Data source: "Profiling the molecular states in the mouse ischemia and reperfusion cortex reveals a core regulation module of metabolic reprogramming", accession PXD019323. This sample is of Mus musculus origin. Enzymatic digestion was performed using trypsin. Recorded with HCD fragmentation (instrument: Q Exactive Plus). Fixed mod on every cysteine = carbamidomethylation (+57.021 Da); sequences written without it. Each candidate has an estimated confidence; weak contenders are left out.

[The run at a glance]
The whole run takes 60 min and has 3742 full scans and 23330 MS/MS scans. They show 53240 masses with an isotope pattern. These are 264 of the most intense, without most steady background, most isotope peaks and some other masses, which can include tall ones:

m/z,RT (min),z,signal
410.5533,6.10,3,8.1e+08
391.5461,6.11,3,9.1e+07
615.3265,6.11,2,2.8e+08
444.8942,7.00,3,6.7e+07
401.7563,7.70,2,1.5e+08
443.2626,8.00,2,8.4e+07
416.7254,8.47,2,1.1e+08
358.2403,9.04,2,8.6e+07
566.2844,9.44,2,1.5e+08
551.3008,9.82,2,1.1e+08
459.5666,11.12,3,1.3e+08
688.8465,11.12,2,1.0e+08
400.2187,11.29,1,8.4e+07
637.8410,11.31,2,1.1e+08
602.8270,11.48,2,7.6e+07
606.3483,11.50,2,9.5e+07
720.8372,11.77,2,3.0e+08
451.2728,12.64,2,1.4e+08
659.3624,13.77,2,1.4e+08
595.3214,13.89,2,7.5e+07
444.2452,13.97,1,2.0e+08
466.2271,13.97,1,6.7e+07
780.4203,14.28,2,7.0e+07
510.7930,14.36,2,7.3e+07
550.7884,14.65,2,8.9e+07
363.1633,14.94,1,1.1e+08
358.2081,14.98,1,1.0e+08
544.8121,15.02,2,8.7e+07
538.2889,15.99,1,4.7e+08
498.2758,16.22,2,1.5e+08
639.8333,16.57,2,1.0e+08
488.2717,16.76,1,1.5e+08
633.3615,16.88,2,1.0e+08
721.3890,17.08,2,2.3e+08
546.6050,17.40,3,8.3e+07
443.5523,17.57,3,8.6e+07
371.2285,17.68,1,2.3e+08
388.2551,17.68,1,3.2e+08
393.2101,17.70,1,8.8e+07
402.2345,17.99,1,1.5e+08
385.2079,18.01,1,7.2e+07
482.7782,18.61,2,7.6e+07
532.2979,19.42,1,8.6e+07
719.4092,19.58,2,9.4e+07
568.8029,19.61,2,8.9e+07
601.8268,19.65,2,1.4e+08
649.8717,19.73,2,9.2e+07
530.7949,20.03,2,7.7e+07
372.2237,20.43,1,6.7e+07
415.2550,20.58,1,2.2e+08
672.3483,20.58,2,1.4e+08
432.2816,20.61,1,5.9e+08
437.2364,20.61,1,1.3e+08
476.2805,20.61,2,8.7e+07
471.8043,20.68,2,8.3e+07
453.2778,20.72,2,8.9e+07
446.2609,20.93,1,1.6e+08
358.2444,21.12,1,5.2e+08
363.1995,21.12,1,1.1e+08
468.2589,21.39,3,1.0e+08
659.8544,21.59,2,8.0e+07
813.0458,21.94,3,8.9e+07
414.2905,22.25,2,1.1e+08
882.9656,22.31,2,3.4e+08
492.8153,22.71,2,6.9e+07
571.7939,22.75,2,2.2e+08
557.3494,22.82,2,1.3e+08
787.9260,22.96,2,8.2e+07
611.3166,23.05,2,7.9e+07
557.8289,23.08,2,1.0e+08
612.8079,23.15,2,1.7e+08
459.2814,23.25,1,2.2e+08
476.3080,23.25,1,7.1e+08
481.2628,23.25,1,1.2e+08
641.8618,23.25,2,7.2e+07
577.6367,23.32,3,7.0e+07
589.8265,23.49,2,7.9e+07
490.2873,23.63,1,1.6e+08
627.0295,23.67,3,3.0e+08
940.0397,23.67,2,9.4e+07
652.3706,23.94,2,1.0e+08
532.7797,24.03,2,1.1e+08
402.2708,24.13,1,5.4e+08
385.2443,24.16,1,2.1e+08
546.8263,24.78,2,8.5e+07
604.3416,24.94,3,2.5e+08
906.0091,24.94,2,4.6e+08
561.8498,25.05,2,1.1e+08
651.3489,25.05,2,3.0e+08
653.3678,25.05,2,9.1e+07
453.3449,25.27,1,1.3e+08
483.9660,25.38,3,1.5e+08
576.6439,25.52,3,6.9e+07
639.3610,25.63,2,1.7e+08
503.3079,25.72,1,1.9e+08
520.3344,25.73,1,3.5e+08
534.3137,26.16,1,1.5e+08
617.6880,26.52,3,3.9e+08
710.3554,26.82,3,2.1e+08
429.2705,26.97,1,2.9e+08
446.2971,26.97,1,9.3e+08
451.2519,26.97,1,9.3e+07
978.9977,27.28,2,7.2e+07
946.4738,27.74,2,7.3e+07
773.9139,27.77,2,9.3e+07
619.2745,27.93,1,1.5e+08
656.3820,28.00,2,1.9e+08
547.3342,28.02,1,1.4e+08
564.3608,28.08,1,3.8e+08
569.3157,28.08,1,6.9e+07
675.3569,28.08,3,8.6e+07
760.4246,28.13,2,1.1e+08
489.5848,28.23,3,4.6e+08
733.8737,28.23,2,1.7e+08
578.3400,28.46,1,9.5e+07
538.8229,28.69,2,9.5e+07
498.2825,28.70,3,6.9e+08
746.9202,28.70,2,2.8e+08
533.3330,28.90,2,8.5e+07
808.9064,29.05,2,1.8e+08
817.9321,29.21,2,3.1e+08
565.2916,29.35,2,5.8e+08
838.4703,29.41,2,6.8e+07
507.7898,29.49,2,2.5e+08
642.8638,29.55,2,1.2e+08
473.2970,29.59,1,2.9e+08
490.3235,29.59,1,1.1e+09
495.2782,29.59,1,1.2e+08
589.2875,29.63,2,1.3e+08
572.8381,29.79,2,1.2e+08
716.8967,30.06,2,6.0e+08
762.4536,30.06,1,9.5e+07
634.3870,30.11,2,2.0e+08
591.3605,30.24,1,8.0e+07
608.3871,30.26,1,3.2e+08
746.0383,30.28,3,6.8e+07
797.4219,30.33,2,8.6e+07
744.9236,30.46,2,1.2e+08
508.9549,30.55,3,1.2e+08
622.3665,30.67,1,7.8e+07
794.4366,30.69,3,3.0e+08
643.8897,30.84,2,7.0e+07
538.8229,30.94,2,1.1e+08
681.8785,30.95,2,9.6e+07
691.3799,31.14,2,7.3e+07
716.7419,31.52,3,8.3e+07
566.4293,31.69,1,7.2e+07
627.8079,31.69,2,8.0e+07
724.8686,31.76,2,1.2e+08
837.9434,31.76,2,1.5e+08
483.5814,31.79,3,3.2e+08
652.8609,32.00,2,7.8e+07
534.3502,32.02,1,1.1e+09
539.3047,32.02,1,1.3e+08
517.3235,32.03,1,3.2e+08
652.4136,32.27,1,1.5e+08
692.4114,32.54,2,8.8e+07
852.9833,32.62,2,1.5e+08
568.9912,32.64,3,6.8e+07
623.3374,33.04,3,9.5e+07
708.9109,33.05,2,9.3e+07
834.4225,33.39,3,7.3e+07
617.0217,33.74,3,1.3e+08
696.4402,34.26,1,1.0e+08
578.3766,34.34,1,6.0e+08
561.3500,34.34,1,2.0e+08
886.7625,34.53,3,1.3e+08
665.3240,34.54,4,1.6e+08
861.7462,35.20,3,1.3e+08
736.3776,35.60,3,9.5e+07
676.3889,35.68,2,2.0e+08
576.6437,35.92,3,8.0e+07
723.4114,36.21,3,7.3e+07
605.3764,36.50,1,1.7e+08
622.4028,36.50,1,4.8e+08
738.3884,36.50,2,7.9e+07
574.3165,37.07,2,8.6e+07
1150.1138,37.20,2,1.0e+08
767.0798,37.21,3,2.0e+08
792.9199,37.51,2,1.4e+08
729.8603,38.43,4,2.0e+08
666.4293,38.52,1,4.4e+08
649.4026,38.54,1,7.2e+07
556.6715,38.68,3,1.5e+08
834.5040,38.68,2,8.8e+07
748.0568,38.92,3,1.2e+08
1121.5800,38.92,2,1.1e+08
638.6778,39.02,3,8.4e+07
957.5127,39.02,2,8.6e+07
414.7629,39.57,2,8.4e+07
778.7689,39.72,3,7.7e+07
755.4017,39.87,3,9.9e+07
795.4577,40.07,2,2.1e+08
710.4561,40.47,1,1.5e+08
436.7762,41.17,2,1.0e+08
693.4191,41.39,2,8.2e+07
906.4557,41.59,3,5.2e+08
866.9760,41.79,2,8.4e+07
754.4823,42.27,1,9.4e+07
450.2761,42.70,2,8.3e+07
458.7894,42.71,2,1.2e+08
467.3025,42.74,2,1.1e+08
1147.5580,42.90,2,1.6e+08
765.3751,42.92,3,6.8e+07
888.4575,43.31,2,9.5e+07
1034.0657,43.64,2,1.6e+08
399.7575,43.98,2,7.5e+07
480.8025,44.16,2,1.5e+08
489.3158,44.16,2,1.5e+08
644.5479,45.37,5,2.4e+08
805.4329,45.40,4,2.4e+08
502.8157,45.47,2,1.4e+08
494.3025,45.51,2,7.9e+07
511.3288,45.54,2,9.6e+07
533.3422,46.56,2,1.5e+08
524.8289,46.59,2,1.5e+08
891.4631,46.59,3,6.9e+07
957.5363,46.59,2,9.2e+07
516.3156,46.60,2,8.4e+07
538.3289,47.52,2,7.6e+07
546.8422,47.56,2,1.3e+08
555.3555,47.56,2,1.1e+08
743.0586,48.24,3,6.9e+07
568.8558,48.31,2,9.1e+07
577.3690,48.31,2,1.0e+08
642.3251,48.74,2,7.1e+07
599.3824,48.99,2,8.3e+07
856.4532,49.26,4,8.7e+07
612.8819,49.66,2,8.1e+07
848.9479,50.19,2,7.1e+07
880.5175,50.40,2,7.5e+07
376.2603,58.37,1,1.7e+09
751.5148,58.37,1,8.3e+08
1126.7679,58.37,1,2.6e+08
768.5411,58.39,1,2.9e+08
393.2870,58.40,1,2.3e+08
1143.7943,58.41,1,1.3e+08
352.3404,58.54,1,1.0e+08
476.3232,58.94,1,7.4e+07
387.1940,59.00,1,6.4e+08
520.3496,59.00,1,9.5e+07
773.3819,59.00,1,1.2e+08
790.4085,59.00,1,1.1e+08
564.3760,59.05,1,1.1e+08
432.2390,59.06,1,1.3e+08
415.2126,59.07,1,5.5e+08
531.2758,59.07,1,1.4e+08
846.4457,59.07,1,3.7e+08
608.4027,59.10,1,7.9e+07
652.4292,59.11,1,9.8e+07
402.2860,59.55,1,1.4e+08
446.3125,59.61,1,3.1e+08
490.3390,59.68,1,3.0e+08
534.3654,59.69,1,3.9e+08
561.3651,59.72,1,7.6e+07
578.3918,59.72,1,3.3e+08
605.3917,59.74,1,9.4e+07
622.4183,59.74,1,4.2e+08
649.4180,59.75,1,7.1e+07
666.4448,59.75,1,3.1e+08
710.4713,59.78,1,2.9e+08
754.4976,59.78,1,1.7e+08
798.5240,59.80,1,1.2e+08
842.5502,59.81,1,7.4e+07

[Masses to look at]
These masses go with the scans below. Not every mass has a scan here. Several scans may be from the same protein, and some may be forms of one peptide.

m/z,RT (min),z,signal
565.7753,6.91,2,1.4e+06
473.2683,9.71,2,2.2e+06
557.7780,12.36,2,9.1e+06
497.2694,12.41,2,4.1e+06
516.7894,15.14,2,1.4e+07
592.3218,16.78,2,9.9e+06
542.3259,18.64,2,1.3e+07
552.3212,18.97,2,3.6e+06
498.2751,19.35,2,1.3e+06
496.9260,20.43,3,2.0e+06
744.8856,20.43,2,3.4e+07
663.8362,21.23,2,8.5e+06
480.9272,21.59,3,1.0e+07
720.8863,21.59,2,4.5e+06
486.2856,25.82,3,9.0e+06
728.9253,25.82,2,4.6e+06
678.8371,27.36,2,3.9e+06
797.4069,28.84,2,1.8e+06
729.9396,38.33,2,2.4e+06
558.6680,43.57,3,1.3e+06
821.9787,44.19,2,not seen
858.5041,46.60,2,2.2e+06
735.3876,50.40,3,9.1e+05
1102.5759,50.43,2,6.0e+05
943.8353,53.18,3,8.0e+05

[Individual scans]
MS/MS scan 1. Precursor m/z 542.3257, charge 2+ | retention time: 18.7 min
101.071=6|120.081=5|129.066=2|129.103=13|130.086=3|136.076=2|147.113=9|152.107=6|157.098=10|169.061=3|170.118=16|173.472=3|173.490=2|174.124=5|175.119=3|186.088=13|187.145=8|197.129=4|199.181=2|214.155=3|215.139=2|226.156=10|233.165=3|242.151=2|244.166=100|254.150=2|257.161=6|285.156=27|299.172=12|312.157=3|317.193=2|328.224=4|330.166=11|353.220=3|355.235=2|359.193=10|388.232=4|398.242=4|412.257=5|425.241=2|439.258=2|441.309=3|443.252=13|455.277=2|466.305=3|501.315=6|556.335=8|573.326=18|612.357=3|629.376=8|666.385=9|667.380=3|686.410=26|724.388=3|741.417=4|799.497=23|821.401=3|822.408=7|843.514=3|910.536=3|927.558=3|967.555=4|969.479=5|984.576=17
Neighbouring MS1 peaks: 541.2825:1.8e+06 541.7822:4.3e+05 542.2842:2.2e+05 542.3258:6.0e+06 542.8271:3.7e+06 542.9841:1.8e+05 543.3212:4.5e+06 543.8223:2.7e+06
Peptide matches:
- VGQLLK[hydroxyisobutyryl]DPK (prob. 0.90)
Protein: ATP synthase peripheral stalk subunit OSCP, mitochondrial (Atp5po, Q9DB20)
Interpreted peaks: y1 +K = 147.113, y2 +P = 244.166, y3 +D = 359.193, y4 +K[hydroxyisobutyryl] = 573.326, y5 +L = 686.410, y6 +L = 799.497, y7 +Q = 927.558, y8 +G = 984.576, b2 +VG = 157.098, b3 +Q = 285.156, b4 +L = 398.242, y1-NH3 = 130.086, y2-H2O = 226.156, y7-NH3 = 910.536, y7-H2O²⁺ = 455.277, y8-NH3 = 967.555, a2 = 129.103, a3 = 257.161, GQ internal = 186.088, QL-CO internal = 214.155, QL internal = 242.151, GQL internal = 299.172, LK[hydroxyisobutyryl] internal = 328.224, K[hydroxyisobutyryl]D internal = 330.166, QLL internal = 355.235, GQLL internal = 412.257, LLK[hydroxyisobutyryl] internal = 441.309, LK[hydroxyisobutyryl]D internal = 443.252, LLK[hydroxyisobutyryl]D internal = 556.335, imm. Q = 101.071

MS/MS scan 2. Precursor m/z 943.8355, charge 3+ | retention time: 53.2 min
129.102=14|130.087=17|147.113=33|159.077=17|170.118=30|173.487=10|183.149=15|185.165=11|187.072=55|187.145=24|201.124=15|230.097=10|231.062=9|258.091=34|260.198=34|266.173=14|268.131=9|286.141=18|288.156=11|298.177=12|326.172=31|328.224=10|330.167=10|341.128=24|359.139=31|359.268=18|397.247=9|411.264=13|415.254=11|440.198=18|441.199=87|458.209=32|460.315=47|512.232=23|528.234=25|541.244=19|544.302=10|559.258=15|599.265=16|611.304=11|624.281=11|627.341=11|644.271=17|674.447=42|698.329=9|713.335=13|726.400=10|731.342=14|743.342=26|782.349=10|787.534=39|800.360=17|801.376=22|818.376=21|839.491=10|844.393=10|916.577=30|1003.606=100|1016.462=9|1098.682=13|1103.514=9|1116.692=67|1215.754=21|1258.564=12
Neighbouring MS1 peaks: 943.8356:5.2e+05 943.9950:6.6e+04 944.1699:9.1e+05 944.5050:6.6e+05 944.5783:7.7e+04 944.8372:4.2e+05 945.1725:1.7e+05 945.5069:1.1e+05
Peptide matches:
- GEVPCTVTTASPLDDAVLSELK[hydroxyisobutyryl]TVLK (prob. 0.90)
Protein: ATP synthase peripheral stalk subunit OSCP, mitochondrial (Atp5po, Q9DB20)
Interpreted peaks: y1 +K = 147.113, y2 +L = 260.198, y3 +V = 359.268, y4 +T = 460.315, y5 +K[hydroxyisobutyryl] = 674.447, y6 +L = 787.534, y7 +E = 916.577, y8 +S = 1003.606, y9 +L = 1116.692, y10 +V = 1215.754, b2 +GE = 187.072, b3 +V = 286.141, b6 +PCT = 644.271, b7 +V = 743.342, b8 +T = 844.393, b11 +TAS = 1103.514, y1-H2O = 129.102, y1-NH3 = 130.087, y9-H2O = 1098.682, b3-H2O = 268.131, a2 = 159.077, TV internal = 201.124, PC-CO internal = 230.097, DD internal = 231.062, PC internal = 258.091, SPL internal = 298.177, EVP internal = 326.172, LK[hydroxyisobutyryl] internal = 328.224, LSE internal = 330.167, PCT-H2O internal = 341.128, PCT internal = 359.139, K[hydroxyisobutyryl]TV-H2O internal = 397.247, K[hydroxyisobutyryl]TV internal = 415.254, PLDD internal = 441.199, VPCT internal = 458.209, SELK[hydroxyisobutyryl] internal = 544.302, PCTVT internal = 559.258, PLDDAV internal = 611.304

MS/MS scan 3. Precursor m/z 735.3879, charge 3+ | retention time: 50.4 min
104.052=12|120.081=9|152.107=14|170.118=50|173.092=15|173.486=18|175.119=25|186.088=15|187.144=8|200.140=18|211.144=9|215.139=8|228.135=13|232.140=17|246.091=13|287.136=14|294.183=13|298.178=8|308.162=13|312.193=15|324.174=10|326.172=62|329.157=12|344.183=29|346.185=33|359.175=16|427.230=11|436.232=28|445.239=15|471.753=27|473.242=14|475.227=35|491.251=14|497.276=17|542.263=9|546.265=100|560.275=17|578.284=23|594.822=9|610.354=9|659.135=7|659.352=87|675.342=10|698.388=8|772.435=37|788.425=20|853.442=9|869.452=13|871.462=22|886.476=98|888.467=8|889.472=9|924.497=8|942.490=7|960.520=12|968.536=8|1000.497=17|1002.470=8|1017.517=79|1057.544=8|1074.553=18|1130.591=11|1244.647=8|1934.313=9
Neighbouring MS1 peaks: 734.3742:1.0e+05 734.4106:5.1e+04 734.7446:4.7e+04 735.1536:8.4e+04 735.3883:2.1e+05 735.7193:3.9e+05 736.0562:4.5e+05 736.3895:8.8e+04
Peptide matches:
- EK[hydroxyisobutyryl]FSPLTANLMNLLAENGR (prob. 0.85)
Protein: ATP synthase peripheral stalk subunit OSCP, mitochondrial (Atp5po, Q9DB20)
Interpreted peaks: y1 +R = 175.119, y2 +G = 232.140, y3 +N = 346.185, y4 +E = 475.227, y5 +A = 546.265, y6 +L = 659.352, y7 +L = 772.435, y8 +N = 886.476, y9 +M = 1017.517, y10 +L = 1130.591, y11 +N = 1244.647, b2 +EK[hydroxyisobutyryl] = 344.183, b3 +F = 491.251, b4 +S = 578.284, b5 +P = 675.342, b6 +L = 788.425, b7 +T = 889.472, b7²⁺ = 445.239, b9 +AN = 1074.553, y3-NH3 = 329.157, y8-NH3 = 869.452, y9-NH3 = 1000.497, b2-H2O = 326.172, b3-H2O = 473.242, b4-H2O = 560.275, b7-H2O = 871.462, b7-H2O²⁺ = 436.232, b8-H2O = 942.490, b8-H2O²⁺ = 471.753, TA internal = 173.092, AN internal = 186.088, LT-CO internal = 187.144, NL-CO internal = 200.140, PL internal = 211.144, LT internal = 215.139, NL internal = 228.135, MN internal = 246.091, TAN internal = 287.136, PLT-H2O internal = 294.183, SPL internal = 298.178, PLT internal = 312.193, NLM internal = 359.175, PLTAN internal = 497.276, PLTANL internal = 610.354, imm. M = 104.052, imm. F = 120.081

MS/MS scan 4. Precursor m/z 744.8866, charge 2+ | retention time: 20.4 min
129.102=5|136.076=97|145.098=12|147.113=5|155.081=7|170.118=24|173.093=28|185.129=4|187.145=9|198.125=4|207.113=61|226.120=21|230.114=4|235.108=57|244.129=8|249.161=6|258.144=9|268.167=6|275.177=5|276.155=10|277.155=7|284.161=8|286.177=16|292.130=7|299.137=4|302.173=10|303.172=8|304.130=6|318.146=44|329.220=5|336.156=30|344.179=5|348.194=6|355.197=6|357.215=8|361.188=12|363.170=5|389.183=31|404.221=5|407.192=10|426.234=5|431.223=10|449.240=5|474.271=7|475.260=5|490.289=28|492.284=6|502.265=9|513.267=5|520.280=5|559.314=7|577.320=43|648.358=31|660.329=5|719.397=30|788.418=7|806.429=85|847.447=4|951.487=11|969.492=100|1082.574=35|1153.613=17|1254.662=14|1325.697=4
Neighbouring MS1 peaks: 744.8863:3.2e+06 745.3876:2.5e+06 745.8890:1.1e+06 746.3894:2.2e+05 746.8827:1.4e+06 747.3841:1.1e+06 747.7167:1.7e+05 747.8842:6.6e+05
Peptide matches:
- YATALYSAASK[hydroxyisobutyryl]EK (prob. 0.90)
Protein: ATP synthase peripheral stalk subunit OSCP, mitochondrial (Atp5po, Q9DB20)
Interpreted peaks: y1 +K = 147.113, y2 +E = 276.155, y3 +K[hydroxyisobutyryl] = 490.289, y4 +S = 577.320, y5 +A = 648.358, y6 +A = 719.397, y7 +S = 806.429, y8 +Y = 969.492, y9 +L = 1082.574, y10 +A = 1153.613, y11 +T = 1254.662, y12 +A = 1325.697, b2 +YA = 235.108, b3 +T = 336.156, b4 +A = 407.192, b5 +L = 520.280, y1-H2O = 129.102, y2-H2O = 258.144, y4-H2O = 559.314, y7-H2O = 788.418, y8-H2O = 951.487, b3-H2O = 318.146, b4-H2O = 389.183, b5-H2O = 502.265, a2 = 207.113, a5 = 492.284, AT-CO internal = 145.098, AT-H2O internal = 155.081, AT internal = 173.093, AL internal = 185.129, ATA-H2O internal = 226.120, SAA internal = 230.114, ATA internal = 244.129, LY-CO internal = 249.161, TAL-H2O internal = 268.167, LY internal = 277.155, SK[hydroxyisobutyryl]-H2O internal = 284.161, TAL internal = 286.177, SK[hydroxyisobutyryl] internal = 302.173, ALY internal = 348.194, ATAL internal = 357.215, TALY internal = 449.240, imm. Y = 136.076

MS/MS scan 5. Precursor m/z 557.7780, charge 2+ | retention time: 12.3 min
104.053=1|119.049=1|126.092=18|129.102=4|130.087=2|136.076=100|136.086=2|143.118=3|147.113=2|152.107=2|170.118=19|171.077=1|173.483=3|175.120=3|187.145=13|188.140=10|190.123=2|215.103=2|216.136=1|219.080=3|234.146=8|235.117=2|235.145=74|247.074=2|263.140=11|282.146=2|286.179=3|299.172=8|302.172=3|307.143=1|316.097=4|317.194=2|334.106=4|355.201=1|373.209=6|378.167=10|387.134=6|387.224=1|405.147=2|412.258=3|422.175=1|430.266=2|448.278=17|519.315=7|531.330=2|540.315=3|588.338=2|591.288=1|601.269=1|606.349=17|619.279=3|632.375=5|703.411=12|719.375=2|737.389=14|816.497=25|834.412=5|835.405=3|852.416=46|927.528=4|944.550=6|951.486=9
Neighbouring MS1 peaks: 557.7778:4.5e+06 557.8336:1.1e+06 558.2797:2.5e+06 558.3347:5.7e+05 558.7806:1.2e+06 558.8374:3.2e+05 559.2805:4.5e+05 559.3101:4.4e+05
Peptide matches:
- YVDMSAK[hydroxyisobutyryl]SK (prob. 0.90)
Protein: ATP synthase peripheral stalk subunit OSCP, mitochondrial (Atp5po, Q9DB20)
Interpreted peaks: y1 +K = 147.113, y2 +S = 234.146, y3 +K[hydroxyisobutyryl] = 448.278, y4 +A = 519.315, y5 +S = 606.349, y6 +M = 737.389, y7 +D = 852.416, y8 +V = 951.486, b2 +YV = 263.140, b3 +D = 378.167, y1-H2O = 129.102, y1-NH3 = 130.087, y2-H2O = 216.136, y3-H2O = 430.266, y5-H2O = 588.338, y6-H2O = 719.375, y7-H2O = 834.412, a2 = 235.145, VD internal = 215.103, MS internal = 219.080, DM internal = 247.074, AK[hydroxyisobutyryl] internal = 286.179, K[hydroxyisobutyryl]S internal = 302.172, DMS-H2O internal = 316.097, DMS internal = 334.106, SAK[hydroxyisobutyryl]-H2O internal = 355.201, SAK[hydroxyisobutyryl] internal = 373.209, DMSA internal = 405.147, imm. M = 104.053, imm. Y = 136.076

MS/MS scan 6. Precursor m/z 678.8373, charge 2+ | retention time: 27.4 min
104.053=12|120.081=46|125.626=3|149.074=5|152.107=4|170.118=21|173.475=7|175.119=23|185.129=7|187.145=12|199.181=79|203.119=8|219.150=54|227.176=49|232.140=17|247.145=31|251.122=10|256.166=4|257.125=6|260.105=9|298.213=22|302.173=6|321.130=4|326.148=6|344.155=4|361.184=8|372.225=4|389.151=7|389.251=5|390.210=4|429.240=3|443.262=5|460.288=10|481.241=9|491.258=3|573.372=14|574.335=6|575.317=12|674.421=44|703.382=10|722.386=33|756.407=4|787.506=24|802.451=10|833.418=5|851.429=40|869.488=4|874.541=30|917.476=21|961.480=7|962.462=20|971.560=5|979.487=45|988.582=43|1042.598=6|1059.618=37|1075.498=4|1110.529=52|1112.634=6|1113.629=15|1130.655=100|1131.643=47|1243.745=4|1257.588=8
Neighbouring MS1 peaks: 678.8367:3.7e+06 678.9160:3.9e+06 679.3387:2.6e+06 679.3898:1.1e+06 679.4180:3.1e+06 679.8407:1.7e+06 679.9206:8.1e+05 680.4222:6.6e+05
Peptide matches:
- VFMQEFK[hydroxyisobutyryl]EGR (prob. 0.90)
Protein: Actin-related protein 2/3 complex subunit 2 (Arpc2, Q9CVB6)
Interpreted peaks: y1 +R = 175.119, y2 +G = 232.140, y3 +E = 361.184, y4 +K[hydroxyisobutyryl] = 575.317, y5 +F = 722.386, y6 +E = 851.429, y7 +Q = 979.487, y8 +M = 1110.529, y9 +F = 1257.588, b2 +VF = 247.145, y3-NH3 = 344.155, y6-H2O = 833.418, y7-H2O = 961.480, y7-NH3 = 962.462, y7-H2O²⁺ = 481.241, a2 = 219.150, MQE internal = 389.151, imm. M = 104.053, imm. F = 120.081

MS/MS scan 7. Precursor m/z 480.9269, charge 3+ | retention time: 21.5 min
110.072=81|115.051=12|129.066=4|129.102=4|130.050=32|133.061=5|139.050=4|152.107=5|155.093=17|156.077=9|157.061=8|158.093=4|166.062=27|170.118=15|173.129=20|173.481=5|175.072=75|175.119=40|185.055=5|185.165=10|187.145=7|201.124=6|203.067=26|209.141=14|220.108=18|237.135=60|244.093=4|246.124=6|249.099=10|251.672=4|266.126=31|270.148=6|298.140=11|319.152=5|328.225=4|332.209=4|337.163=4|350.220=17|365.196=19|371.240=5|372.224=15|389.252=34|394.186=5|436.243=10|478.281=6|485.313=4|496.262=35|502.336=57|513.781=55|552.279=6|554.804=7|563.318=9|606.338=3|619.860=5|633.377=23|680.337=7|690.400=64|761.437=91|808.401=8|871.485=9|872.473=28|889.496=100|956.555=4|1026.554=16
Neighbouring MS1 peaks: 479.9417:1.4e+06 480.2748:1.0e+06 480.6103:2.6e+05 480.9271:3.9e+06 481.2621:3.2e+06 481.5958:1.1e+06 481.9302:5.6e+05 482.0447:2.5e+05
Peptide matches:
- DSIVHQAGMLK[hydroxyisobutyryl]R (prob. 0.90)
Protein: Actin-related protein 2/3 complex subunit 2 (Arpc2, Q9CVB6)
Interpreted peaks: y1 +R = 175.119, y2 +K[hydroxyisobutyryl] = 389.252, y3 +L = 502.336, y3²⁺ = 251.672, y4 +M = 633.377, y5 +G = 690.400, y6 +A = 761.437, y7 +Q = 889.496, y8 +H = 1026.554, y8²⁺ = 513.781, y9²⁺ +V = 563.318, y10²⁺ +I = 619.860, b2 +DS = 203.067, b5 +IVH = 552.279, b6 +Q = 680.337, b8 +AG = 808.401, y1-NH3 = 158.093, y2-H2O = 371.240, y2-NH3 = 372.224, y3-NH3 = 485.313, y7-NH3 = 872.473, y9-NH3²⁺ = 554.804, b2-H2O = 185.055, b3-H2O = 298.140, a2 = 175.072, AG internal = 129.066, SI-CO internal = 173.129, SI internal = 201.124, VH-CO internal = 209.141, VH internal = 237.135, HQ internal = 266.126, LK[hydroxyisobutyryl] internal = 328.225, HQA internal = 337.163, IVH internal = 350.220, VHQ internal = 365.196, HQAG internal = 394.186, IVHQ internal = 478.281, imm. H = 110.072

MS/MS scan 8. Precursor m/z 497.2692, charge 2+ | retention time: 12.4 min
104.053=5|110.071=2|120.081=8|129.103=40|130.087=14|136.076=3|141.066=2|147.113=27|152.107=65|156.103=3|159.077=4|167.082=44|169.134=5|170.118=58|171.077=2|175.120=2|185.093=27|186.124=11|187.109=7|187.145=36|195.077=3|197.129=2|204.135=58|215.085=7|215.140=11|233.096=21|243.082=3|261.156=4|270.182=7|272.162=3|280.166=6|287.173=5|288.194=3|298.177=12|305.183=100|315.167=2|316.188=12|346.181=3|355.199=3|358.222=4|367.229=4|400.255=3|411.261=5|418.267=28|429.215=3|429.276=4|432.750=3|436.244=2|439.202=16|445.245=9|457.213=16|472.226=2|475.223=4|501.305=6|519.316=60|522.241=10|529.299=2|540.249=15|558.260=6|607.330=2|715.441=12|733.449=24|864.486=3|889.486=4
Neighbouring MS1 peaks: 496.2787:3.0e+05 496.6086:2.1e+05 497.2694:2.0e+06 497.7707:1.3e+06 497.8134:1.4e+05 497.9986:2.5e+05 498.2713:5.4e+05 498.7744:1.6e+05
Peptide matches:
- EMK[hydroxyisobutyryl]TITGK (prob. 0.90)
Protein: Actin-related protein 2/3 complex subunit 2 (Arpc2, Q9CVB6)
Interpreted peaks: y1 +K = 147.113, y2 +G = 204.135, y3 +T = 305.183, y4 +I = 418.267, y5 +T = 519.316, y6 +K[hydroxyisobutyryl] = 733.449, y6²⁺ = 367.229, y7 +M = 864.486, y7²⁺ = 432.750, b3 +EMK[hydroxyisobutyryl] = 475.223, y1-H2O = 129.103, y1-NH3 = 130.087, y2-H2O = 186.124, y2-NH3 = 187.109, y3-H2O = 287.173, y4-H2O = 400.255, y5-H2O = 501.305, y6-H2O = 715.441, y6-H2O²⁺ = 358.222, b2-H2O = 243.082, b3-H2O = 457.213, b4-H2O = 558.260, a2 = 233.096, TG-H2O internal = 141.066, TG internal = 159.077, TI-CO internal = 187.145, TI-H2O internal = 197.129, TI internal = 215.140, ITG internal = 272.162, K[hydroxyisobutyryl]T-CO internal = 288.194, K[hydroxyisobutyryl]T-H2O internal = 298.177, K[hydroxyisobutyryl]T internal = 316.188, MK[hydroxyisobutyryl] internal = 346.181, imm. M = 104.053

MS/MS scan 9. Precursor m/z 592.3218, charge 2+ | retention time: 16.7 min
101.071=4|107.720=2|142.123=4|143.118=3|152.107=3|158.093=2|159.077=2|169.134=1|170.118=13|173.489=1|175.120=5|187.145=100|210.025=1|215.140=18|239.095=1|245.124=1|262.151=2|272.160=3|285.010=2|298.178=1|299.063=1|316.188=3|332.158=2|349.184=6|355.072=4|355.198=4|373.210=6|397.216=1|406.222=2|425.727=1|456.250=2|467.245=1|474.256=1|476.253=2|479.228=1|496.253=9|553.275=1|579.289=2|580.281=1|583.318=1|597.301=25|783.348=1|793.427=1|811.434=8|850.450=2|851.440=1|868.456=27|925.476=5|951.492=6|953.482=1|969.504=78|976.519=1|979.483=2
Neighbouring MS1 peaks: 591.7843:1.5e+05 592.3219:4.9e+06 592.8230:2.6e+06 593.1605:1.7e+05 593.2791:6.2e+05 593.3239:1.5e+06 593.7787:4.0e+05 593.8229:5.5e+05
Peptide matches:
- TITGK[hydroxyisobutyryl]TFSSR (prob. 0.90)
Protein: Actin-related protein 2/3 complex subunit 2 (Arpc2, Q9CVB6)
Interpreted peaks: y1 +R = 175.120, y2 +S = 262.151, y3 +S = 349.184, y4 +F = 496.253, y5 +T = 597.301, y6 +K[hydroxyisobutyryl] = 811.434, y6²⁺ = 406.222, y7 +G = 868.456, y8 +T = 969.504, b2 +TI = 215.140, b3 +T = 316.188, b4 +G = 373.210, y1-NH3 = 158.093, y2-NH3 = 245.124, y3-NH3 = 332.158, y4-NH3 = 479.228, y5-H2O = 579.289, y5-NH3 = 580.281, y6-H2O = 793.427, y6-H2O²⁺ = 397.216, y7-H2O = 850.450, y7-H2O²⁺ = 425.727, y8-H2O = 951.492, y8-H2O²⁺ = 476.253, b3-H2O = 298.178, b4-H2O = 355.198, a2 = 187.145, p-H2O²⁺ = 583.318, TG internal = 159.077, GK[hydroxyisobutyryl] internal = 272.160, TGK[hydroxyisobutyryl]T internal = 474.256

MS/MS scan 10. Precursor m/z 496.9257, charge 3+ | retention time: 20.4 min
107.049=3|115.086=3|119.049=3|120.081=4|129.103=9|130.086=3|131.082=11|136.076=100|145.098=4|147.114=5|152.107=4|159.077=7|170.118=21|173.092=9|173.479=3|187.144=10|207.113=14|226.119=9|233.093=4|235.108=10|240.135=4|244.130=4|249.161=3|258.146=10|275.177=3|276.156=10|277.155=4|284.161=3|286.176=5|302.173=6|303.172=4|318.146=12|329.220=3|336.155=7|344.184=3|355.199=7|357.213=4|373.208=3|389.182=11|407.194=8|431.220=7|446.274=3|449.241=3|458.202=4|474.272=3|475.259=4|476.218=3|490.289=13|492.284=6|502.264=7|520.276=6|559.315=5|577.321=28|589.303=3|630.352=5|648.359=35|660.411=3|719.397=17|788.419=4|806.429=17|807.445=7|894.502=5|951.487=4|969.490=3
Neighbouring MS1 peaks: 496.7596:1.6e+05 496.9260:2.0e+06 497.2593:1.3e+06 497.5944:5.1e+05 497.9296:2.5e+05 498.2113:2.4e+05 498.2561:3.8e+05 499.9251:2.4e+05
Same neutral mass as scan 4, in a different charge state and at about the same time. The peaks in common include that scan's y1, y2, y3, y4, y5, y6, y7 and y8.
Peptide matches:
- YATALYSAASK[hydroxyisobutyryl]EK (prob. 0.90)
Protein: ATP synthase peripheral stalk subunit OSCP, mitochondrial (Atp5po, Q9DB20)
Interpreted peaks: y1 +K = 147.114, y2 +E = 276.156, y3 +K[hydroxyisobutyryl] = 490.289, y4 +S = 577.321, y5 +A = 648.359, y6 +A = 719.397, y7 +S = 806.429, y8 +Y = 969.490, b2 +YA = 235.108, b3 +T = 336.155, b4 +A = 407.194, b5 +L = 520.276, y1-H2O = 129.103, y1-NH3 = 130.086, y2-H2O = 258.146, y4-H2O = 559.315, y5-H2O = 630.352, y7-H2O = 788.419, y8-H2O = 951.487, b3-H2O = 318.146, b4-H2O = 389.182, b5-H2O = 502.264, a2 = 207.113, a5 = 492.284, SA-CO internal = 131.082, AT-CO internal = 145.098, SA internal = 159.077, AT internal = 173.092, ATA-H2O internal = 226.119, ATA internal = 244.130, LY-CO internal = 249.161, LY internal = 277.155, SK[hydroxyisobutyryl]-H2O internal = 284.161, TAL internal = 286.176, SK[hydroxyisobutyryl] internal = 302.173, K[hydroxyisobutyryl]E internal = 344.184, ASK[hydroxyisobutyryl]-H2O internal = 355.199, ATAL internal = 357.213, ASK[hydroxyisobutyryl] internal = 373.208, TALY internal = 449.241, imm. Y = 136.076

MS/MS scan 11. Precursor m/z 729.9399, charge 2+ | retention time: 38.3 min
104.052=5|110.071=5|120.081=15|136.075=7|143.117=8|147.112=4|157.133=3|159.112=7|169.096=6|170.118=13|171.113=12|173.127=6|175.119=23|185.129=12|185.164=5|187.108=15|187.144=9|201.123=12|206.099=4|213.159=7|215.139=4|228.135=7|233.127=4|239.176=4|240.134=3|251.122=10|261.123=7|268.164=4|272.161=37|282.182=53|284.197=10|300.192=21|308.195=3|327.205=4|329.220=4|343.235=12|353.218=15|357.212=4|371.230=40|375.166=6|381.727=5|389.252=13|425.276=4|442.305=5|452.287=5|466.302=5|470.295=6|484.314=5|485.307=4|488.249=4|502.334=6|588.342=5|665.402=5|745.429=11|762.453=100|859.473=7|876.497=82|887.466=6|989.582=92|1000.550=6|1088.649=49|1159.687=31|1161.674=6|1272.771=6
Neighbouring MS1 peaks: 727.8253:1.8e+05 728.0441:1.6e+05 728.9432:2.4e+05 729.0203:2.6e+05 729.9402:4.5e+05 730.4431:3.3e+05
Peptide matches:
- VSLAVLNPYIK[hydroxyisobutyryl]R (prob. 0.90)
Protein: ATP synthase peripheral stalk subunit OSCP, mitochondrial (Atp5po, Q9DB20)
Interpreted peaks: y1 +R = 175.119, y2 +K[hydroxyisobutyryl] = 389.252, y3 +I = 502.334, y4 +Y = 665.402, y5 +P = 762.453, y6 +N = 876.497, y7 +L = 989.582, y8 +V = 1088.649, y9 +A = 1159.687, y10 +L = 1272.771, b2 +VS = 187.108, b3 +L = 300.192, b4 +A = 371.230, b5 +V = 470.295, y3-NH3 = 485.307, y5-NH3 = 745.429, y6-NH3 = 859.473, b2-H2O = 169.096, b3-H2O = 282.182, b4-H2O = 353.218, b5-H2O = 452.287, a2 = 159.112, a4 = 343.235, a5 = 442.305, AV-CO internal = 143.117, LA-CO internal = 157.133, AV internal = 171.113, SL-CO internal = 173.127, LA internal = 185.129, VL-CO internal = 185.164, SL internal = 201.123, VL internal = 213.159, LN internal = 228.135, PY-CO internal = 233.127, PY internal = 261.123, SLA internal = 272.161, LAV internal = 284.197, VLN internal = 327.205, NPY internal = 375.166, LNPY internal = 488.249, PYIK[hydroxyisobutyryl] internal = 588.342, imm. Y = 136.075

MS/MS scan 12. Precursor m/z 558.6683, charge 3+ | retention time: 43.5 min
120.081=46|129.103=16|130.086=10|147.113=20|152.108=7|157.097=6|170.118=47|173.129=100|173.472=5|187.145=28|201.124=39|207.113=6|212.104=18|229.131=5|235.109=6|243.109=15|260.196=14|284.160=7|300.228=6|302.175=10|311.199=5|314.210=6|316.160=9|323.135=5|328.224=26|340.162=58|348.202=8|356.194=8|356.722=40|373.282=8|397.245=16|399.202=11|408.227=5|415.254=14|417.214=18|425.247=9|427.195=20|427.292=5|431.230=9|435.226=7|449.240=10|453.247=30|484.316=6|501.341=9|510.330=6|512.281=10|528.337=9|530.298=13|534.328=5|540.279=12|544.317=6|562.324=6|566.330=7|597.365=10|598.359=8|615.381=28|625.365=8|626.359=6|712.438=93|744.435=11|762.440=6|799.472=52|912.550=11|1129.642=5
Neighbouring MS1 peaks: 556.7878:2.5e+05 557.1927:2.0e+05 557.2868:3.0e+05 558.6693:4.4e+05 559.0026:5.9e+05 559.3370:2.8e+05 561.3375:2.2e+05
Peptide matches:
- TVLK[hydroxyisobutyryl]SFLSPNQILK (prob. 0.90)
Protein: ATP synthase peripheral stalk subunit OSCP, mitochondrial (Atp5po, Q9DB20)
Interpreted peaks: y1 +K = 147.113, y2 +L = 260.196, y3 +I = 373.282, y3²⁺ = 187.145, y4 +Q = 501.341, y6 +PN = 712.438, y6²⁺ = 356.722, y7 +S = 799.472, y8 +L = 912.550, b2 +TV = 201.124, b3 +L = 314.210, b4 +K[hydroxyisobutyryl] = 528.337, b5 +S = 615.381, b6 +F = 762.440, y1-H2O = 129.103, y1-NH3 = 130.086, y4-NH3 = 484.316, y5-NH3 = 598.359, y10-NH3 = 1129.642, b4-H2O = 510.330, b5-H2O = 597.365, b6-H2O = 744.435, a2 = 173.129, SF-CO internal = 207.113, PN internal = 212.104, SF internal = 235.109, NQ internal = 243.109, LK[hydroxyisobutyryl]-CO internal = 300.228, LK[hydroxyisobutyryl] internal = 328.224, PNQ internal = 340.162, NQI internal = 356.194, LK[hydroxyisobutyryl]S-H2O internal = 397.245, LK[hydroxyisobutyryl]S internal = 415.254, SPNQ internal = 427.195, VLK[hydroxyisobutyryl] internal = 427.292, K[hydroxyisobutyryl]SF-H2O internal = 431.230, SFLS internal = 435.226, K[hydroxyisobutyryl]SF internal = 449.240, PNQI internal = 453.247, LK[hydroxyisobutyryl]SF internal = 562.324, PNQIL internal = 566.330, imm. F = 120.081

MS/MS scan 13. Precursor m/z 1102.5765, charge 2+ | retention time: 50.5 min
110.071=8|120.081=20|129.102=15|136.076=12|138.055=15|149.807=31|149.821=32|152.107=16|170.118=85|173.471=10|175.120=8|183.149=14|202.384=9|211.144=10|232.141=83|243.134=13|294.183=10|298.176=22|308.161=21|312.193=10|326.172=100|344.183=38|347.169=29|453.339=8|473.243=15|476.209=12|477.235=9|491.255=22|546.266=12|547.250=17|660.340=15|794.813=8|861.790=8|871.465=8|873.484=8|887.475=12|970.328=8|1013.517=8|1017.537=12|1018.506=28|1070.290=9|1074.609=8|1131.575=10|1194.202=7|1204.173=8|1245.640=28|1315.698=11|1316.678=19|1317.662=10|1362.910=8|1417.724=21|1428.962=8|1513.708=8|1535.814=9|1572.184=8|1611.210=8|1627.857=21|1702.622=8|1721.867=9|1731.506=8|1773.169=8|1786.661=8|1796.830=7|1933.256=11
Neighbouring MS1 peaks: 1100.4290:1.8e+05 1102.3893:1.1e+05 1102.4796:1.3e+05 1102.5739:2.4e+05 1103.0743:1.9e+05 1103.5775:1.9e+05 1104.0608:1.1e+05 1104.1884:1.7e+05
Peptide matches:
- EK[hydroxyisobutyryl]FSPLTANLMNLLAENGR (prob. 0.35)
Protein: ATP synthase peripheral stalk subunit OSCP, mitochondrial (Atp5po, Q9DB20), if the peptide is right
Interpreted peaks: y1 +R = 175.120, y2 +G = 232.141, y5 +AEN = 546.266, y12 = 1315.698, b2 +EK[hydroxyisobutyryl] = 344.183, b3 +F = 491.255, b2-H2O = 326.172, b3-H2O = 473.243, b7-H2O = 871.465, PLT-H2O internal = 294.183, SPL internal = 298.176, PLT internal = 312.193, imm. F = 120.081

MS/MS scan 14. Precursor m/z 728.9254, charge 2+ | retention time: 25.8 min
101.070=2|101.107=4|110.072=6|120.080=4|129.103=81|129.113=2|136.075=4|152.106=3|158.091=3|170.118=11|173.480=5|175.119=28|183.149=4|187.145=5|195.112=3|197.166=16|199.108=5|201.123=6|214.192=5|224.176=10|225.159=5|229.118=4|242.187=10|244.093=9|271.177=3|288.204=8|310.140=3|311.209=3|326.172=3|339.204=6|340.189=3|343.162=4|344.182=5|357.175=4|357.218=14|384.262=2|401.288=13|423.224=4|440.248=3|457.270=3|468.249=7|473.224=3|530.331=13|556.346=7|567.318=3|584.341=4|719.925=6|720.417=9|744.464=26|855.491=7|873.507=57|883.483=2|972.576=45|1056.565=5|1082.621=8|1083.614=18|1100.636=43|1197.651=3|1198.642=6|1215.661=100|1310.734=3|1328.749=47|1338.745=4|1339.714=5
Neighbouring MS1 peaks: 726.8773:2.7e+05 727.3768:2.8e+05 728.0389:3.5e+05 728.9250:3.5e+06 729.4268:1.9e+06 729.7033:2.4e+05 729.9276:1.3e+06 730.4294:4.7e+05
Peptide matches:
- KLDQVEK[hydroxyisobutyryl]ELLR (prob. 0.90)
Protein: ATP synthase peripheral stalk subunit OSCP, mitochondrial (Atp5po, Q9DB20)
Interpreted peaks: y1 +R = 175.119, y2 +L = 288.204, y3 +L = 401.288, y4 +E = 530.331, y5 +K[hydroxyisobutyryl] = 744.464, y6 +E = 873.507, y7 +V = 972.576, y8 +Q = 1100.636, y9 +D = 1215.661, y10 +L = 1328.749, b2 +KL = 242.187, b3 +D = 357.218, b5 +QV = 584.341, b8 +EK[hydroxyisobutyryl]E = 1056.565, y1-NH3 = 158.091, y2-NH3 = 271.177, y3-NH3 = 384.262, y6-H2O = 855.491, y8-H2O = 1082.621, y8-NH3 = 1083.614, y9-H2O = 1197.651, y9-NH3 = 1198.642, y10-H2O = 1310.734, b2-H2O = 224.176, b2-NH3 = 225.159, b3-H2O = 339.204, b3-NH3 = 340.189, b4-NH3 = 468.249, b5-NH3 = 567.318, a1 = 101.107, a2 = 214.192, a5 = 556.346, p-H2O²⁺ = 719.925, p-NH3²⁺ = 720.417, LD-CO internal = 201.123, LD internal = 229.118, DQ internal = 244.093, EK[hydroxyisobutyryl]-H2O internal = 326.172, DQV internal = 343.162, EK[hydroxyisobutyryl] internal = 344.182, K[hydroxyisobutyryl]EL internal = 457.270, EK[hydroxyisobutyryl]E internal = 473.224, imm. Q = 101.070, imm. R = 129.113

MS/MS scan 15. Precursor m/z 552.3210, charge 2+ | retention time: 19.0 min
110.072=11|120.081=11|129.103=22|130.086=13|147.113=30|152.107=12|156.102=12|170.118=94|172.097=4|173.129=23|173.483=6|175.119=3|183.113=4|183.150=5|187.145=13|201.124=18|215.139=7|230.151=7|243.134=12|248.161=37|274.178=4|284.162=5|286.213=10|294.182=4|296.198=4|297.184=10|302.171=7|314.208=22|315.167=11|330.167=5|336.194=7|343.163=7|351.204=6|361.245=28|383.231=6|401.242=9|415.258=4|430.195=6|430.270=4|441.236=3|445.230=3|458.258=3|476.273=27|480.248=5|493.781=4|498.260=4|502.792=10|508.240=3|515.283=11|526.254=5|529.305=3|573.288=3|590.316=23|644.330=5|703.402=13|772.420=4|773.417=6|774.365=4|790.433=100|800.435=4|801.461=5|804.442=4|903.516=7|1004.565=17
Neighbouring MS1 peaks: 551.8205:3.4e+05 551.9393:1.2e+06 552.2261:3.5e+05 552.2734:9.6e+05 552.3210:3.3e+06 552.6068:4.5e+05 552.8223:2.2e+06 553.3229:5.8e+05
Peptide matches:
- VK[hydroxyisobutyryl]SLNDITK (prob. 0.90)
Protein: ATP synthase peripheral stalk subunit OSCP, mitochondrial (Atp5po, Q9DB20)
Interpreted peaks: y1 +K = 147.113, y2 +T = 248.161, y3 +I = 361.245, y4 +D = 476.273, y5 +N = 590.316, y6 +L = 703.402, y7 +S = 790.433, y8 +K[hydroxyisobutyryl] = 1004.565, y8²⁺ = 502.792, b2 +VK[hydroxyisobutyryl] = 314.208, b3 +S = 401.242, y1-H2O = 129.103, y1-NH3 = 130.086, y2-H2O = 230.151, y4-H2O = 458.258, y5-NH3 = 573.288, y7-H2O = 772.420, y8-H2O²⁺ = 493.781, b2-H2O = 296.198, b2-NH3 = 297.184, b3-H2O = 383.231, a2 = 286.213, SL-CO internal = 173.129, SL-H2O internal = 183.113, IT-CO internal = 187.145, SL internal = 201.124, IT internal = 215.139, K[hydroxyisobutyryl]S-CO internal = 274.178, K[hydroxyisobutyryl]S-H2O internal = 284.162, K[hydroxyisobutyryl]S internal = 302.171, SLN internal = 315.167, DIT internal = 330.167, LND internal = 343.163, K[hydroxyisobutyryl]SL internal = 415.258, SLND internal = 430.195

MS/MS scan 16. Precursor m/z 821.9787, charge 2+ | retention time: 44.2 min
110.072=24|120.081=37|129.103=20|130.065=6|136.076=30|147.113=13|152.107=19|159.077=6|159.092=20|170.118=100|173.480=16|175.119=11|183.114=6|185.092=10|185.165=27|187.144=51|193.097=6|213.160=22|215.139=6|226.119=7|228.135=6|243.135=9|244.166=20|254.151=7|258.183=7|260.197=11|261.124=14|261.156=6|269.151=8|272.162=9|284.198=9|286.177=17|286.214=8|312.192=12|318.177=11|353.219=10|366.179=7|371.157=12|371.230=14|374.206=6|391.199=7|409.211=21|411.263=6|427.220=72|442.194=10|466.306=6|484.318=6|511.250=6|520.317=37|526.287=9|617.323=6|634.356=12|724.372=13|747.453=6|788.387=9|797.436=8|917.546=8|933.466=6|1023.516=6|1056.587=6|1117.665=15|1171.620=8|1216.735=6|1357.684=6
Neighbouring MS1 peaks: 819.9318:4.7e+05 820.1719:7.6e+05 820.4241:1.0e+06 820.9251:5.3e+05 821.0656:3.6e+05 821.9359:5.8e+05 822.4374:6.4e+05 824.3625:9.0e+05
Peptide matches:
- DPK[hydroxyisobutyryl]VSLAVLNPYIK (prob. 0.90)
Protein: ATP synthase peripheral stalk subunit OSCP, mitochondrial (Atp5po, Q9DB20)
Interpreted peaks: y1 +K = 147.113, y2 +I = 260.197, y4 +PY = 520.317, y5 +N = 634.356, y8 +AVL = 917.546, y10 +SL = 1117.665, y11 +V = 1216.735, b3 +DPK[hydroxyisobutyryl] = 427.220, b4 +V = 526.287, b7 +SLA = 797.436, y1-H2O = 129.103, y5-NH3 = 617.323, b3-H2O = 409.211, a2 = 185.092, SLA-H2O internal = 254.151, SLA internal = 272.162, LAV internal = 284.198, VSLA internal = 371.230, PYI internal = 374.206, PK[hydroxyisobutyryl]V internal = 411.263, imm. Y = 136.076

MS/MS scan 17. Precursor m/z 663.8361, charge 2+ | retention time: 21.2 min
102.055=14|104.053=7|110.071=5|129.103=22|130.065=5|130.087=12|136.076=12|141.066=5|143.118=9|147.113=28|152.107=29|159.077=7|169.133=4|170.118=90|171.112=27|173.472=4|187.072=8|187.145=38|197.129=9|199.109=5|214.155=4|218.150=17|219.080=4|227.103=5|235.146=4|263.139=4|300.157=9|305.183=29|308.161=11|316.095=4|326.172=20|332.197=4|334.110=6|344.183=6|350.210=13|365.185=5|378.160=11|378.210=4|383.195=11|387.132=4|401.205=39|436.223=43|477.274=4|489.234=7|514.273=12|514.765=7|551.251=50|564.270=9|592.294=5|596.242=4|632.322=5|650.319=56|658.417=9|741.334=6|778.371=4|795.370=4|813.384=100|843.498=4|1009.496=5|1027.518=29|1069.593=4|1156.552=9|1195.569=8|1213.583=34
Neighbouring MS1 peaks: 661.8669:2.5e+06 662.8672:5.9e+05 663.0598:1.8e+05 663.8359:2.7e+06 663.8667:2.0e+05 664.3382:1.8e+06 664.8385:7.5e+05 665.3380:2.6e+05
Peptide matches:
- IGEK[hydroxyisobutyryl]YVDMSAK (prob. 0.90)
Protein: ATP synthase peripheral stalk subunit OSCP, mitochondrial (Atp5po, Q9DB20)
Interpreted peaks: y1 +K = 147.113, y2 +A = 218.150, y3 +S = 305.183, y4 +M = 436.223, y5 +D = 551.251, y6 +V = 650.319, y7 +Y = 813.384, y8 +K[hydroxyisobutyryl] = 1027.518, y9 +E = 1156.552, y10 +G = 1213.583, b2 +IG = 171.112, b3 +E = 300.157, y1-H2O = 129.103, y1-NH3 = 130.087, y7-H2O = 795.370, y8-H2O = 1009.496, y10-H2O = 1195.569, a2 = 143.118, SA-H2O internal = 141.066, SA internal = 159.077, GE internal = 187.072, MS internal = 219.080, YV-CO internal = 235.146, YV internal = 263.139, DMS-H2O internal = 316.095, EK[hydroxyisobutyryl]-H2O internal = 326.172, DMS internal = 334.110, EK[hydroxyisobutyryl] internal = 344.183, GEK[hydroxyisobutyryl]-H2O internal = 383.195, GEK[hydroxyisobutyryl] internal = 401.205, K[hydroxyisobutyryl]YV internal = 477.274, GEK[hydroxyisobutyryl]Y internal = 564.270, imm. E = 102.055, imm. M = 104.053, imm. Y = 136.076

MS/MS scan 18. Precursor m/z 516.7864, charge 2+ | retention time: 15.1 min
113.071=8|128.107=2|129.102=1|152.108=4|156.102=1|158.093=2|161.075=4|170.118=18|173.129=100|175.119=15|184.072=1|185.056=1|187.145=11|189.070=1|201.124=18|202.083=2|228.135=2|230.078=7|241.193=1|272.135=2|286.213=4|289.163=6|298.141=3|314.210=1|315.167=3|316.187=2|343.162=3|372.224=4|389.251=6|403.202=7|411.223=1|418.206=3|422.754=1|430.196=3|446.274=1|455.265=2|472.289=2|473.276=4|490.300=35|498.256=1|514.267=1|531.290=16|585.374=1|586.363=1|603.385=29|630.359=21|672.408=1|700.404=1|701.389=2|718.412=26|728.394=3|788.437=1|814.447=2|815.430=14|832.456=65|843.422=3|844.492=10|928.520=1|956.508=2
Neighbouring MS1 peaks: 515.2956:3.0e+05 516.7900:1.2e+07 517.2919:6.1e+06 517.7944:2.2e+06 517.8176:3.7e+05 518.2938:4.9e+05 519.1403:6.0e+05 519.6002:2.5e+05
Peptide matches:
- SLNDITK[hydroxyisobutyryl]R (prob. 0.90)
Protein: ATP synthase peripheral stalk subunit OSCP, mitochondrial (Atp5po, Q9DB20)
Interpreted peaks: y1 +R = 175.119, y2 +K[hydroxyisobutyryl] = 389.251, y3 +T = 490.300, y4 +I = 603.385, y5 +D = 718.412, y6 +N = 832.456, y7²⁺ +L = 473.276, b2 +SL = 201.124, b3 +N = 315.167, b4 +D = 430.196, y1-NH3 = 158.093, y2-NH3 = 372.224, y3-H2O = 472.289, y4-H2O = 585.374, y4-NH3 = 586.363, y5-H2O = 700.404, y5-NH3 = 701.389, y6-H2O = 814.447, y6-NH3 = 815.430, y7-NH3 = 928.520, b3-NH3 = 298.141, a2 = 173.129, ND-CO internal = 202.083, LN internal = 228.135, ND internal = 230.078, TK[hydroxyisobutyryl] internal = 316.187, LND internal = 343.162

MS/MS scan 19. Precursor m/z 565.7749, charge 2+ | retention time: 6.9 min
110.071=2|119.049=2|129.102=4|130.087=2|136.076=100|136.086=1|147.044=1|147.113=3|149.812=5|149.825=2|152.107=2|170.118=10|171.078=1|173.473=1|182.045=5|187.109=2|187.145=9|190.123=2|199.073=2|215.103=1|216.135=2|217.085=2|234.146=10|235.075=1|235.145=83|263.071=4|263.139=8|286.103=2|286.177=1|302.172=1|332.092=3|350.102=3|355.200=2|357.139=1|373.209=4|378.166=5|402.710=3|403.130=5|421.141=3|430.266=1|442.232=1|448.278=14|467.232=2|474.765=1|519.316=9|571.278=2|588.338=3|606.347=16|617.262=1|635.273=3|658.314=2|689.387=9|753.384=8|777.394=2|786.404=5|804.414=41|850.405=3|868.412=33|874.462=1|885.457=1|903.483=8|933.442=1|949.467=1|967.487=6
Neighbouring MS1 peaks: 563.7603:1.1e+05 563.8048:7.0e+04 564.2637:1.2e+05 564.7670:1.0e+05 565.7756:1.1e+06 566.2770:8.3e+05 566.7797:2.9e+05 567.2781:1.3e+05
Relative to scan 5, this peptide measures about 15.99 Da heavier. Shared peaks include scan 5's b2, b3, y1, y2, y3, y4 and y5. Moved by the same mass: scan 5's y6 to 753.384, y7 to 868.412, y8 to 967.487.
Peptide matches:
- YVDM[Oxidation]SAK[hydroxyisobutyryl]SK (prob. 0.90)
Protein: ATP synthase peripheral stalk subunit OSCP, mitochondrial (Atp5po, Q9DB20)
Interpreted peaks: y1 +K = 147.113, y2 +S = 234.146, y3 +K[hydroxyisobutyryl] = 448.278, y4 +A = 519.316, y5 +S = 606.347, y6 +M[Oxidation] = 753.384, y7 +D = 868.412, y8 +V = 967.487, b2 +YV = 263.139, b3 +D = 378.166, y1-H2O = 129.102, y1-NH3 = 130.087, y2-H2O = 216.135, y3-H2O = 430.266, y5-H2O = 588.338, y6-CH4SO = 689.387, y7-CH4SO = 804.414, y7-H2O = 850.405, y8-CH4SO = 903.483, y8-H2O = 949.467, a2 = 235.145, VD-CO internal = 187.109, VD internal = 215.103, M[Oxidation]S internal = 235.075, DM[Oxidation] internal = 263.071, AK[hydroxyisobutyryl] internal = 286.177, K[hydroxyisobutyryl]S internal = 302.172, DM[Oxidation]S-H2O internal = 332.092, DM[Oxidation]S internal = 350.102, SAK[hydroxyisobutyryl]-H2O internal = 355.200, SAK[hydroxyisobutyryl] internal = 373.209, DM[Oxidation]SA internal = 421.141, imm. Y = 136.076

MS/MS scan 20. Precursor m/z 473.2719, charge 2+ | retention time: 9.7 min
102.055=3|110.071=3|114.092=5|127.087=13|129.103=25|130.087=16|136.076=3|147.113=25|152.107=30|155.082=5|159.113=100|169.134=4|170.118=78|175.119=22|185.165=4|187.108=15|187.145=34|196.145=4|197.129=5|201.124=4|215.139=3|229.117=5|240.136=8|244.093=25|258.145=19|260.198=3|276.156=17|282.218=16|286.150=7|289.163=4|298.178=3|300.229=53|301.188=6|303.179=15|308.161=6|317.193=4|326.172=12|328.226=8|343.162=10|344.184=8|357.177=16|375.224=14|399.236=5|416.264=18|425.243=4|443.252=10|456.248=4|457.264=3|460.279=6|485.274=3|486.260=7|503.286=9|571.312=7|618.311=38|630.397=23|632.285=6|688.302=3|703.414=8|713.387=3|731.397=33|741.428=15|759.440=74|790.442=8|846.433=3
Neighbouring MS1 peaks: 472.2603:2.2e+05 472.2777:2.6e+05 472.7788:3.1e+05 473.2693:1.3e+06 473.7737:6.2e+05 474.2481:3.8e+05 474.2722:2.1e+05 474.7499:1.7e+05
Peptide matches:
- K[hydroxyisobutyryl]LDQVEK (prob. 0.90)
Protein: ATP synthase peripheral stalk subunit OSCP, mitochondrial (Atp5po, Q9DB20)
Interpreted peaks: y1 +K = 147.113, y2 +E = 276.156, y3 +V = 375.224, y4 +Q = 503.286, y5 +D = 618.311, y6 +L = 731.397, b2 +K[hydroxyisobutyryl]L = 328.226, b3 +D = 443.252, b4 +Q = 571.312, y1-H2O = 129.103, y1-NH3 = 130.087, y2-H2O = 258.145, y4-H2O = 485.274, y4-NH3 = 486.260, y6-H2O = 713.387, b3-H2O = 425.243, a1 = 187.145, a2 = 300.229, DQV internal = 343.162, LDQ internal = 357.177, LDQV internal = 456.248, imm. E = 102.055

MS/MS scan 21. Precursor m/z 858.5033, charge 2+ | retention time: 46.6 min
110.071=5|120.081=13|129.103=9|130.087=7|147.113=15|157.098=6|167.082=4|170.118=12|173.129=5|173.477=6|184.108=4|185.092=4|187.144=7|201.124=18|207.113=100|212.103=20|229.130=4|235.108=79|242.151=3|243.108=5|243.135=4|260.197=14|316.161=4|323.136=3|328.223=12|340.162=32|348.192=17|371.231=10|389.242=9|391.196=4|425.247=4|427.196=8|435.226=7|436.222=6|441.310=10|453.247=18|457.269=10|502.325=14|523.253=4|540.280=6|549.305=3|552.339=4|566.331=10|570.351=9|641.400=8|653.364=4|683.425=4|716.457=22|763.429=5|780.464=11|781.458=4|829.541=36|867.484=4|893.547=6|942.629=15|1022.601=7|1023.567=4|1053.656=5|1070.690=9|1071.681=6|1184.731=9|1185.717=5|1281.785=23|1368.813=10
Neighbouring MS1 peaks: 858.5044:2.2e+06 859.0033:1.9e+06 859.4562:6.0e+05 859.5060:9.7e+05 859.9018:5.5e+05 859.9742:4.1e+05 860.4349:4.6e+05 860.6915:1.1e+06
Peptide matches:
- SFLSPNQILK[hydroxyisobutyryl]LEIK (prob. 0.90)
Protein: ATP synthase peripheral stalk subunit OSCP, mitochondrial (Atp5po, Q9DB20)
Interpreted peaks: y1 +K = 147.113, y2 +I = 260.197, y3 +E = 389.242, y4 +L = 502.325, y5 +K[hydroxyisobutyryl] = 716.457, y6 +L = 829.541, y7 +I = 942.629, y8 +Q = 1070.690, y9 +N = 1184.731, y10 +P = 1281.785, y10²⁺ = 641.400, y11 +S = 1368.813, b2 +SF = 235.108, b3 +L = 348.192, b4 +S = 435.226, y1-H2O = 129.103, y1-NH3 = 130.087, y3-H2O = 371.231, y8-NH3 = 1053.656, a2 = 207.113, SP-CO internal = 157.098, SP-H2O internal = 167.082, LS-CO internal = 173.129, PN-CO internal = 184.108, SP internal = 185.092, LS internal = 201.124, PN internal = 212.103, QI internal = 242.151, NQ internal = 243.108, LE internal = 243.135, LK[hydroxyisobutyryl] internal = 328.223, PNQ internal = 340.162, SPNQ internal = 427.196, ILK[hydroxyisobutyryl] internal = 441.310, PNQI internal = 453.247, K[hydroxyisobutyryl]LE internal = 457.269, PNQIL internal = 566.331, LK[hydroxyisobutyryl]LE internal = 570.351, PNQILK[hydroxyisobutyryl] internal = 780.464, imm. F = 120.081

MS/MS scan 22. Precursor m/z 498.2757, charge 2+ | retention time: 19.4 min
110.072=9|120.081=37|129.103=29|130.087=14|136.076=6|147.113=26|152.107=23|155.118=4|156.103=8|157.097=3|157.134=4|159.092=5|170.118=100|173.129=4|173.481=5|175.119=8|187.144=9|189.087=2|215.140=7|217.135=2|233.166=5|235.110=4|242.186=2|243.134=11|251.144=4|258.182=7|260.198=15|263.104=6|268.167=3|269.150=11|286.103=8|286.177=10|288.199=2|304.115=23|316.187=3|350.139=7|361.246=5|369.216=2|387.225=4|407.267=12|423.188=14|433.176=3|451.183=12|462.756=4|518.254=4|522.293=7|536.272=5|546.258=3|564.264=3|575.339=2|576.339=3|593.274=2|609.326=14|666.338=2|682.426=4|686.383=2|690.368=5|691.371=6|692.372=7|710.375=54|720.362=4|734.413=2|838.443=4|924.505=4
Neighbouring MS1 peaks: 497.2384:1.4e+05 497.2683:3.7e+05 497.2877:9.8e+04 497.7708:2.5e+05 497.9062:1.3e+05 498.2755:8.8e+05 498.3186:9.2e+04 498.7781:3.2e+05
Peptide matches:
- AK[hydroxyisobutyryl]TSDFLK (prob. 0.90)
Protein: Actin-related protein 2/3 complex subunit 2 (Arpc2, Q9CVB6)
Interpreted peaks: y1 +K = 147.113, y2 +L = 260.198, y3 +F = 407.267, y4 +D = 522.293, y5 +S = 609.326, y6 +T = 710.375, y7 +K[hydroxyisobutyryl] = 924.505, y7²⁺ = 462.756, b2 +AK[hydroxyisobutyryl] = 286.177, b3 +T = 387.225, y1-H2O = 129.103, y1-NH3 = 130.087, y2-H2O = 242.186, b2-H2O = 268.167, b2-NH3 = 269.150, b3-H2O = 369.216, a2 = 258.182, TSD-H2O internal = 286.103, TSD internal = 304.115, SDF internal = 350.139, TSDF internal = 451.183, imm. F = 120.081

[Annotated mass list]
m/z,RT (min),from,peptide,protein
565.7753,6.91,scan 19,YVDM[Oxidation]SAK[hydroxyisobutyryl]SK,Atp5po
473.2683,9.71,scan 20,K[hydroxyisobutyryl]LDQVEK,Atp5po
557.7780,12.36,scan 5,YVDMSAK[hydroxyisobutyryl]SK,Atp5po
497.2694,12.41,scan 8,EMK[hydroxyisobutyryl]TITGK,Arpc2
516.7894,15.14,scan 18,SLNDITK[hydroxyisobutyryl]R,Atp5po
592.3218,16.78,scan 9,TITGK[hydroxyisobutyryl]TFSSR,Arpc2
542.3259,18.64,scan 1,VGQLLK[hydroxyisobutyryl]DPK,Atp5po
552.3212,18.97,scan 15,VK[hydroxyisobutyryl]SLNDITK,Atp5po
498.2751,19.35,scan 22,AK[hydroxyisobutyryl]TSDFLK,Arpc2
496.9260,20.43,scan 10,YATALYSAASK[hydroxyisobutyryl]EK,Atp5po
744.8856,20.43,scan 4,YATALYSAASK[hydroxyisobutyryl]EK,Atp5po
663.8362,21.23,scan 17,IGEK[hydroxyisobutyryl]YVDMSAK,Atp5po
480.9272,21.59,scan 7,DSIVHQAGMLK[hydroxyisobutyryl]R,Arpc2
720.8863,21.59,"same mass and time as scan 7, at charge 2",DSIVHQAGMLK[hydroxyisobutyryl]R,Arpc2
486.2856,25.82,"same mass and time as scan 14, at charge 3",KLDQVEK[hydroxyisobutyryl]ELLR,Atp5po
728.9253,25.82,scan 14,KLDQVEK[hydroxyisobutyryl]ELLR,Atp5po
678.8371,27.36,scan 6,VFMQEFK[hydroxyisobutyryl]EGR,Arpc2
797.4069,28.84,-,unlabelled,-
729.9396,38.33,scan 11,VSLAVLNPYIK[hydroxyisobutyryl]R,Atp5po
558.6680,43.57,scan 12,TVLK[hydroxyisobutyryl]SFLSPNQILK,Atp5po
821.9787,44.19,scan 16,DPK[hydroxyisobutyryl]VSLAVLNPYIK,Atp5po
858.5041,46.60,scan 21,SFLSPNQILK[hydroxyisobutyryl]LEIK,Atp5po
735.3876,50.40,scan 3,EK[hydroxyisobutyryl]FSPLTANLMNLLAENGR,Atp5po
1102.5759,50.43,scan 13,EK[hydroxyisobutyryl]FSPLTANLMNLLAENGR (only a guess),"Atp5po, if the peptide is right"
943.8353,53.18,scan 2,GEVPCTVTTASPLDDAVLSELK[hydroxyisobutyryl]TVLK,Atp5po

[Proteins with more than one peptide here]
- Scans 1, 2, 3, 4, 5, 10, 11, 12, 14, 15, 16, 17, 18, 19, 20 and 21: 14 peptides of ATP synthase peripheral stalk subunit OSCP, mitochondrial (Atp5po, Q9DB20). These scans cover residues 41-85, 89-117, 137-176 and 189-201 of its 213 residues. Scan 13 may belong here too.
- Scans 6, 7, 8, 9 and 22: 5 peptides of Actin-related protein 2/3 complex subunit 2 (Arpc2, Q9CVB6). These scans cover residues 107-118, 180-189, 268-275 and 288-300 of its 300 residues.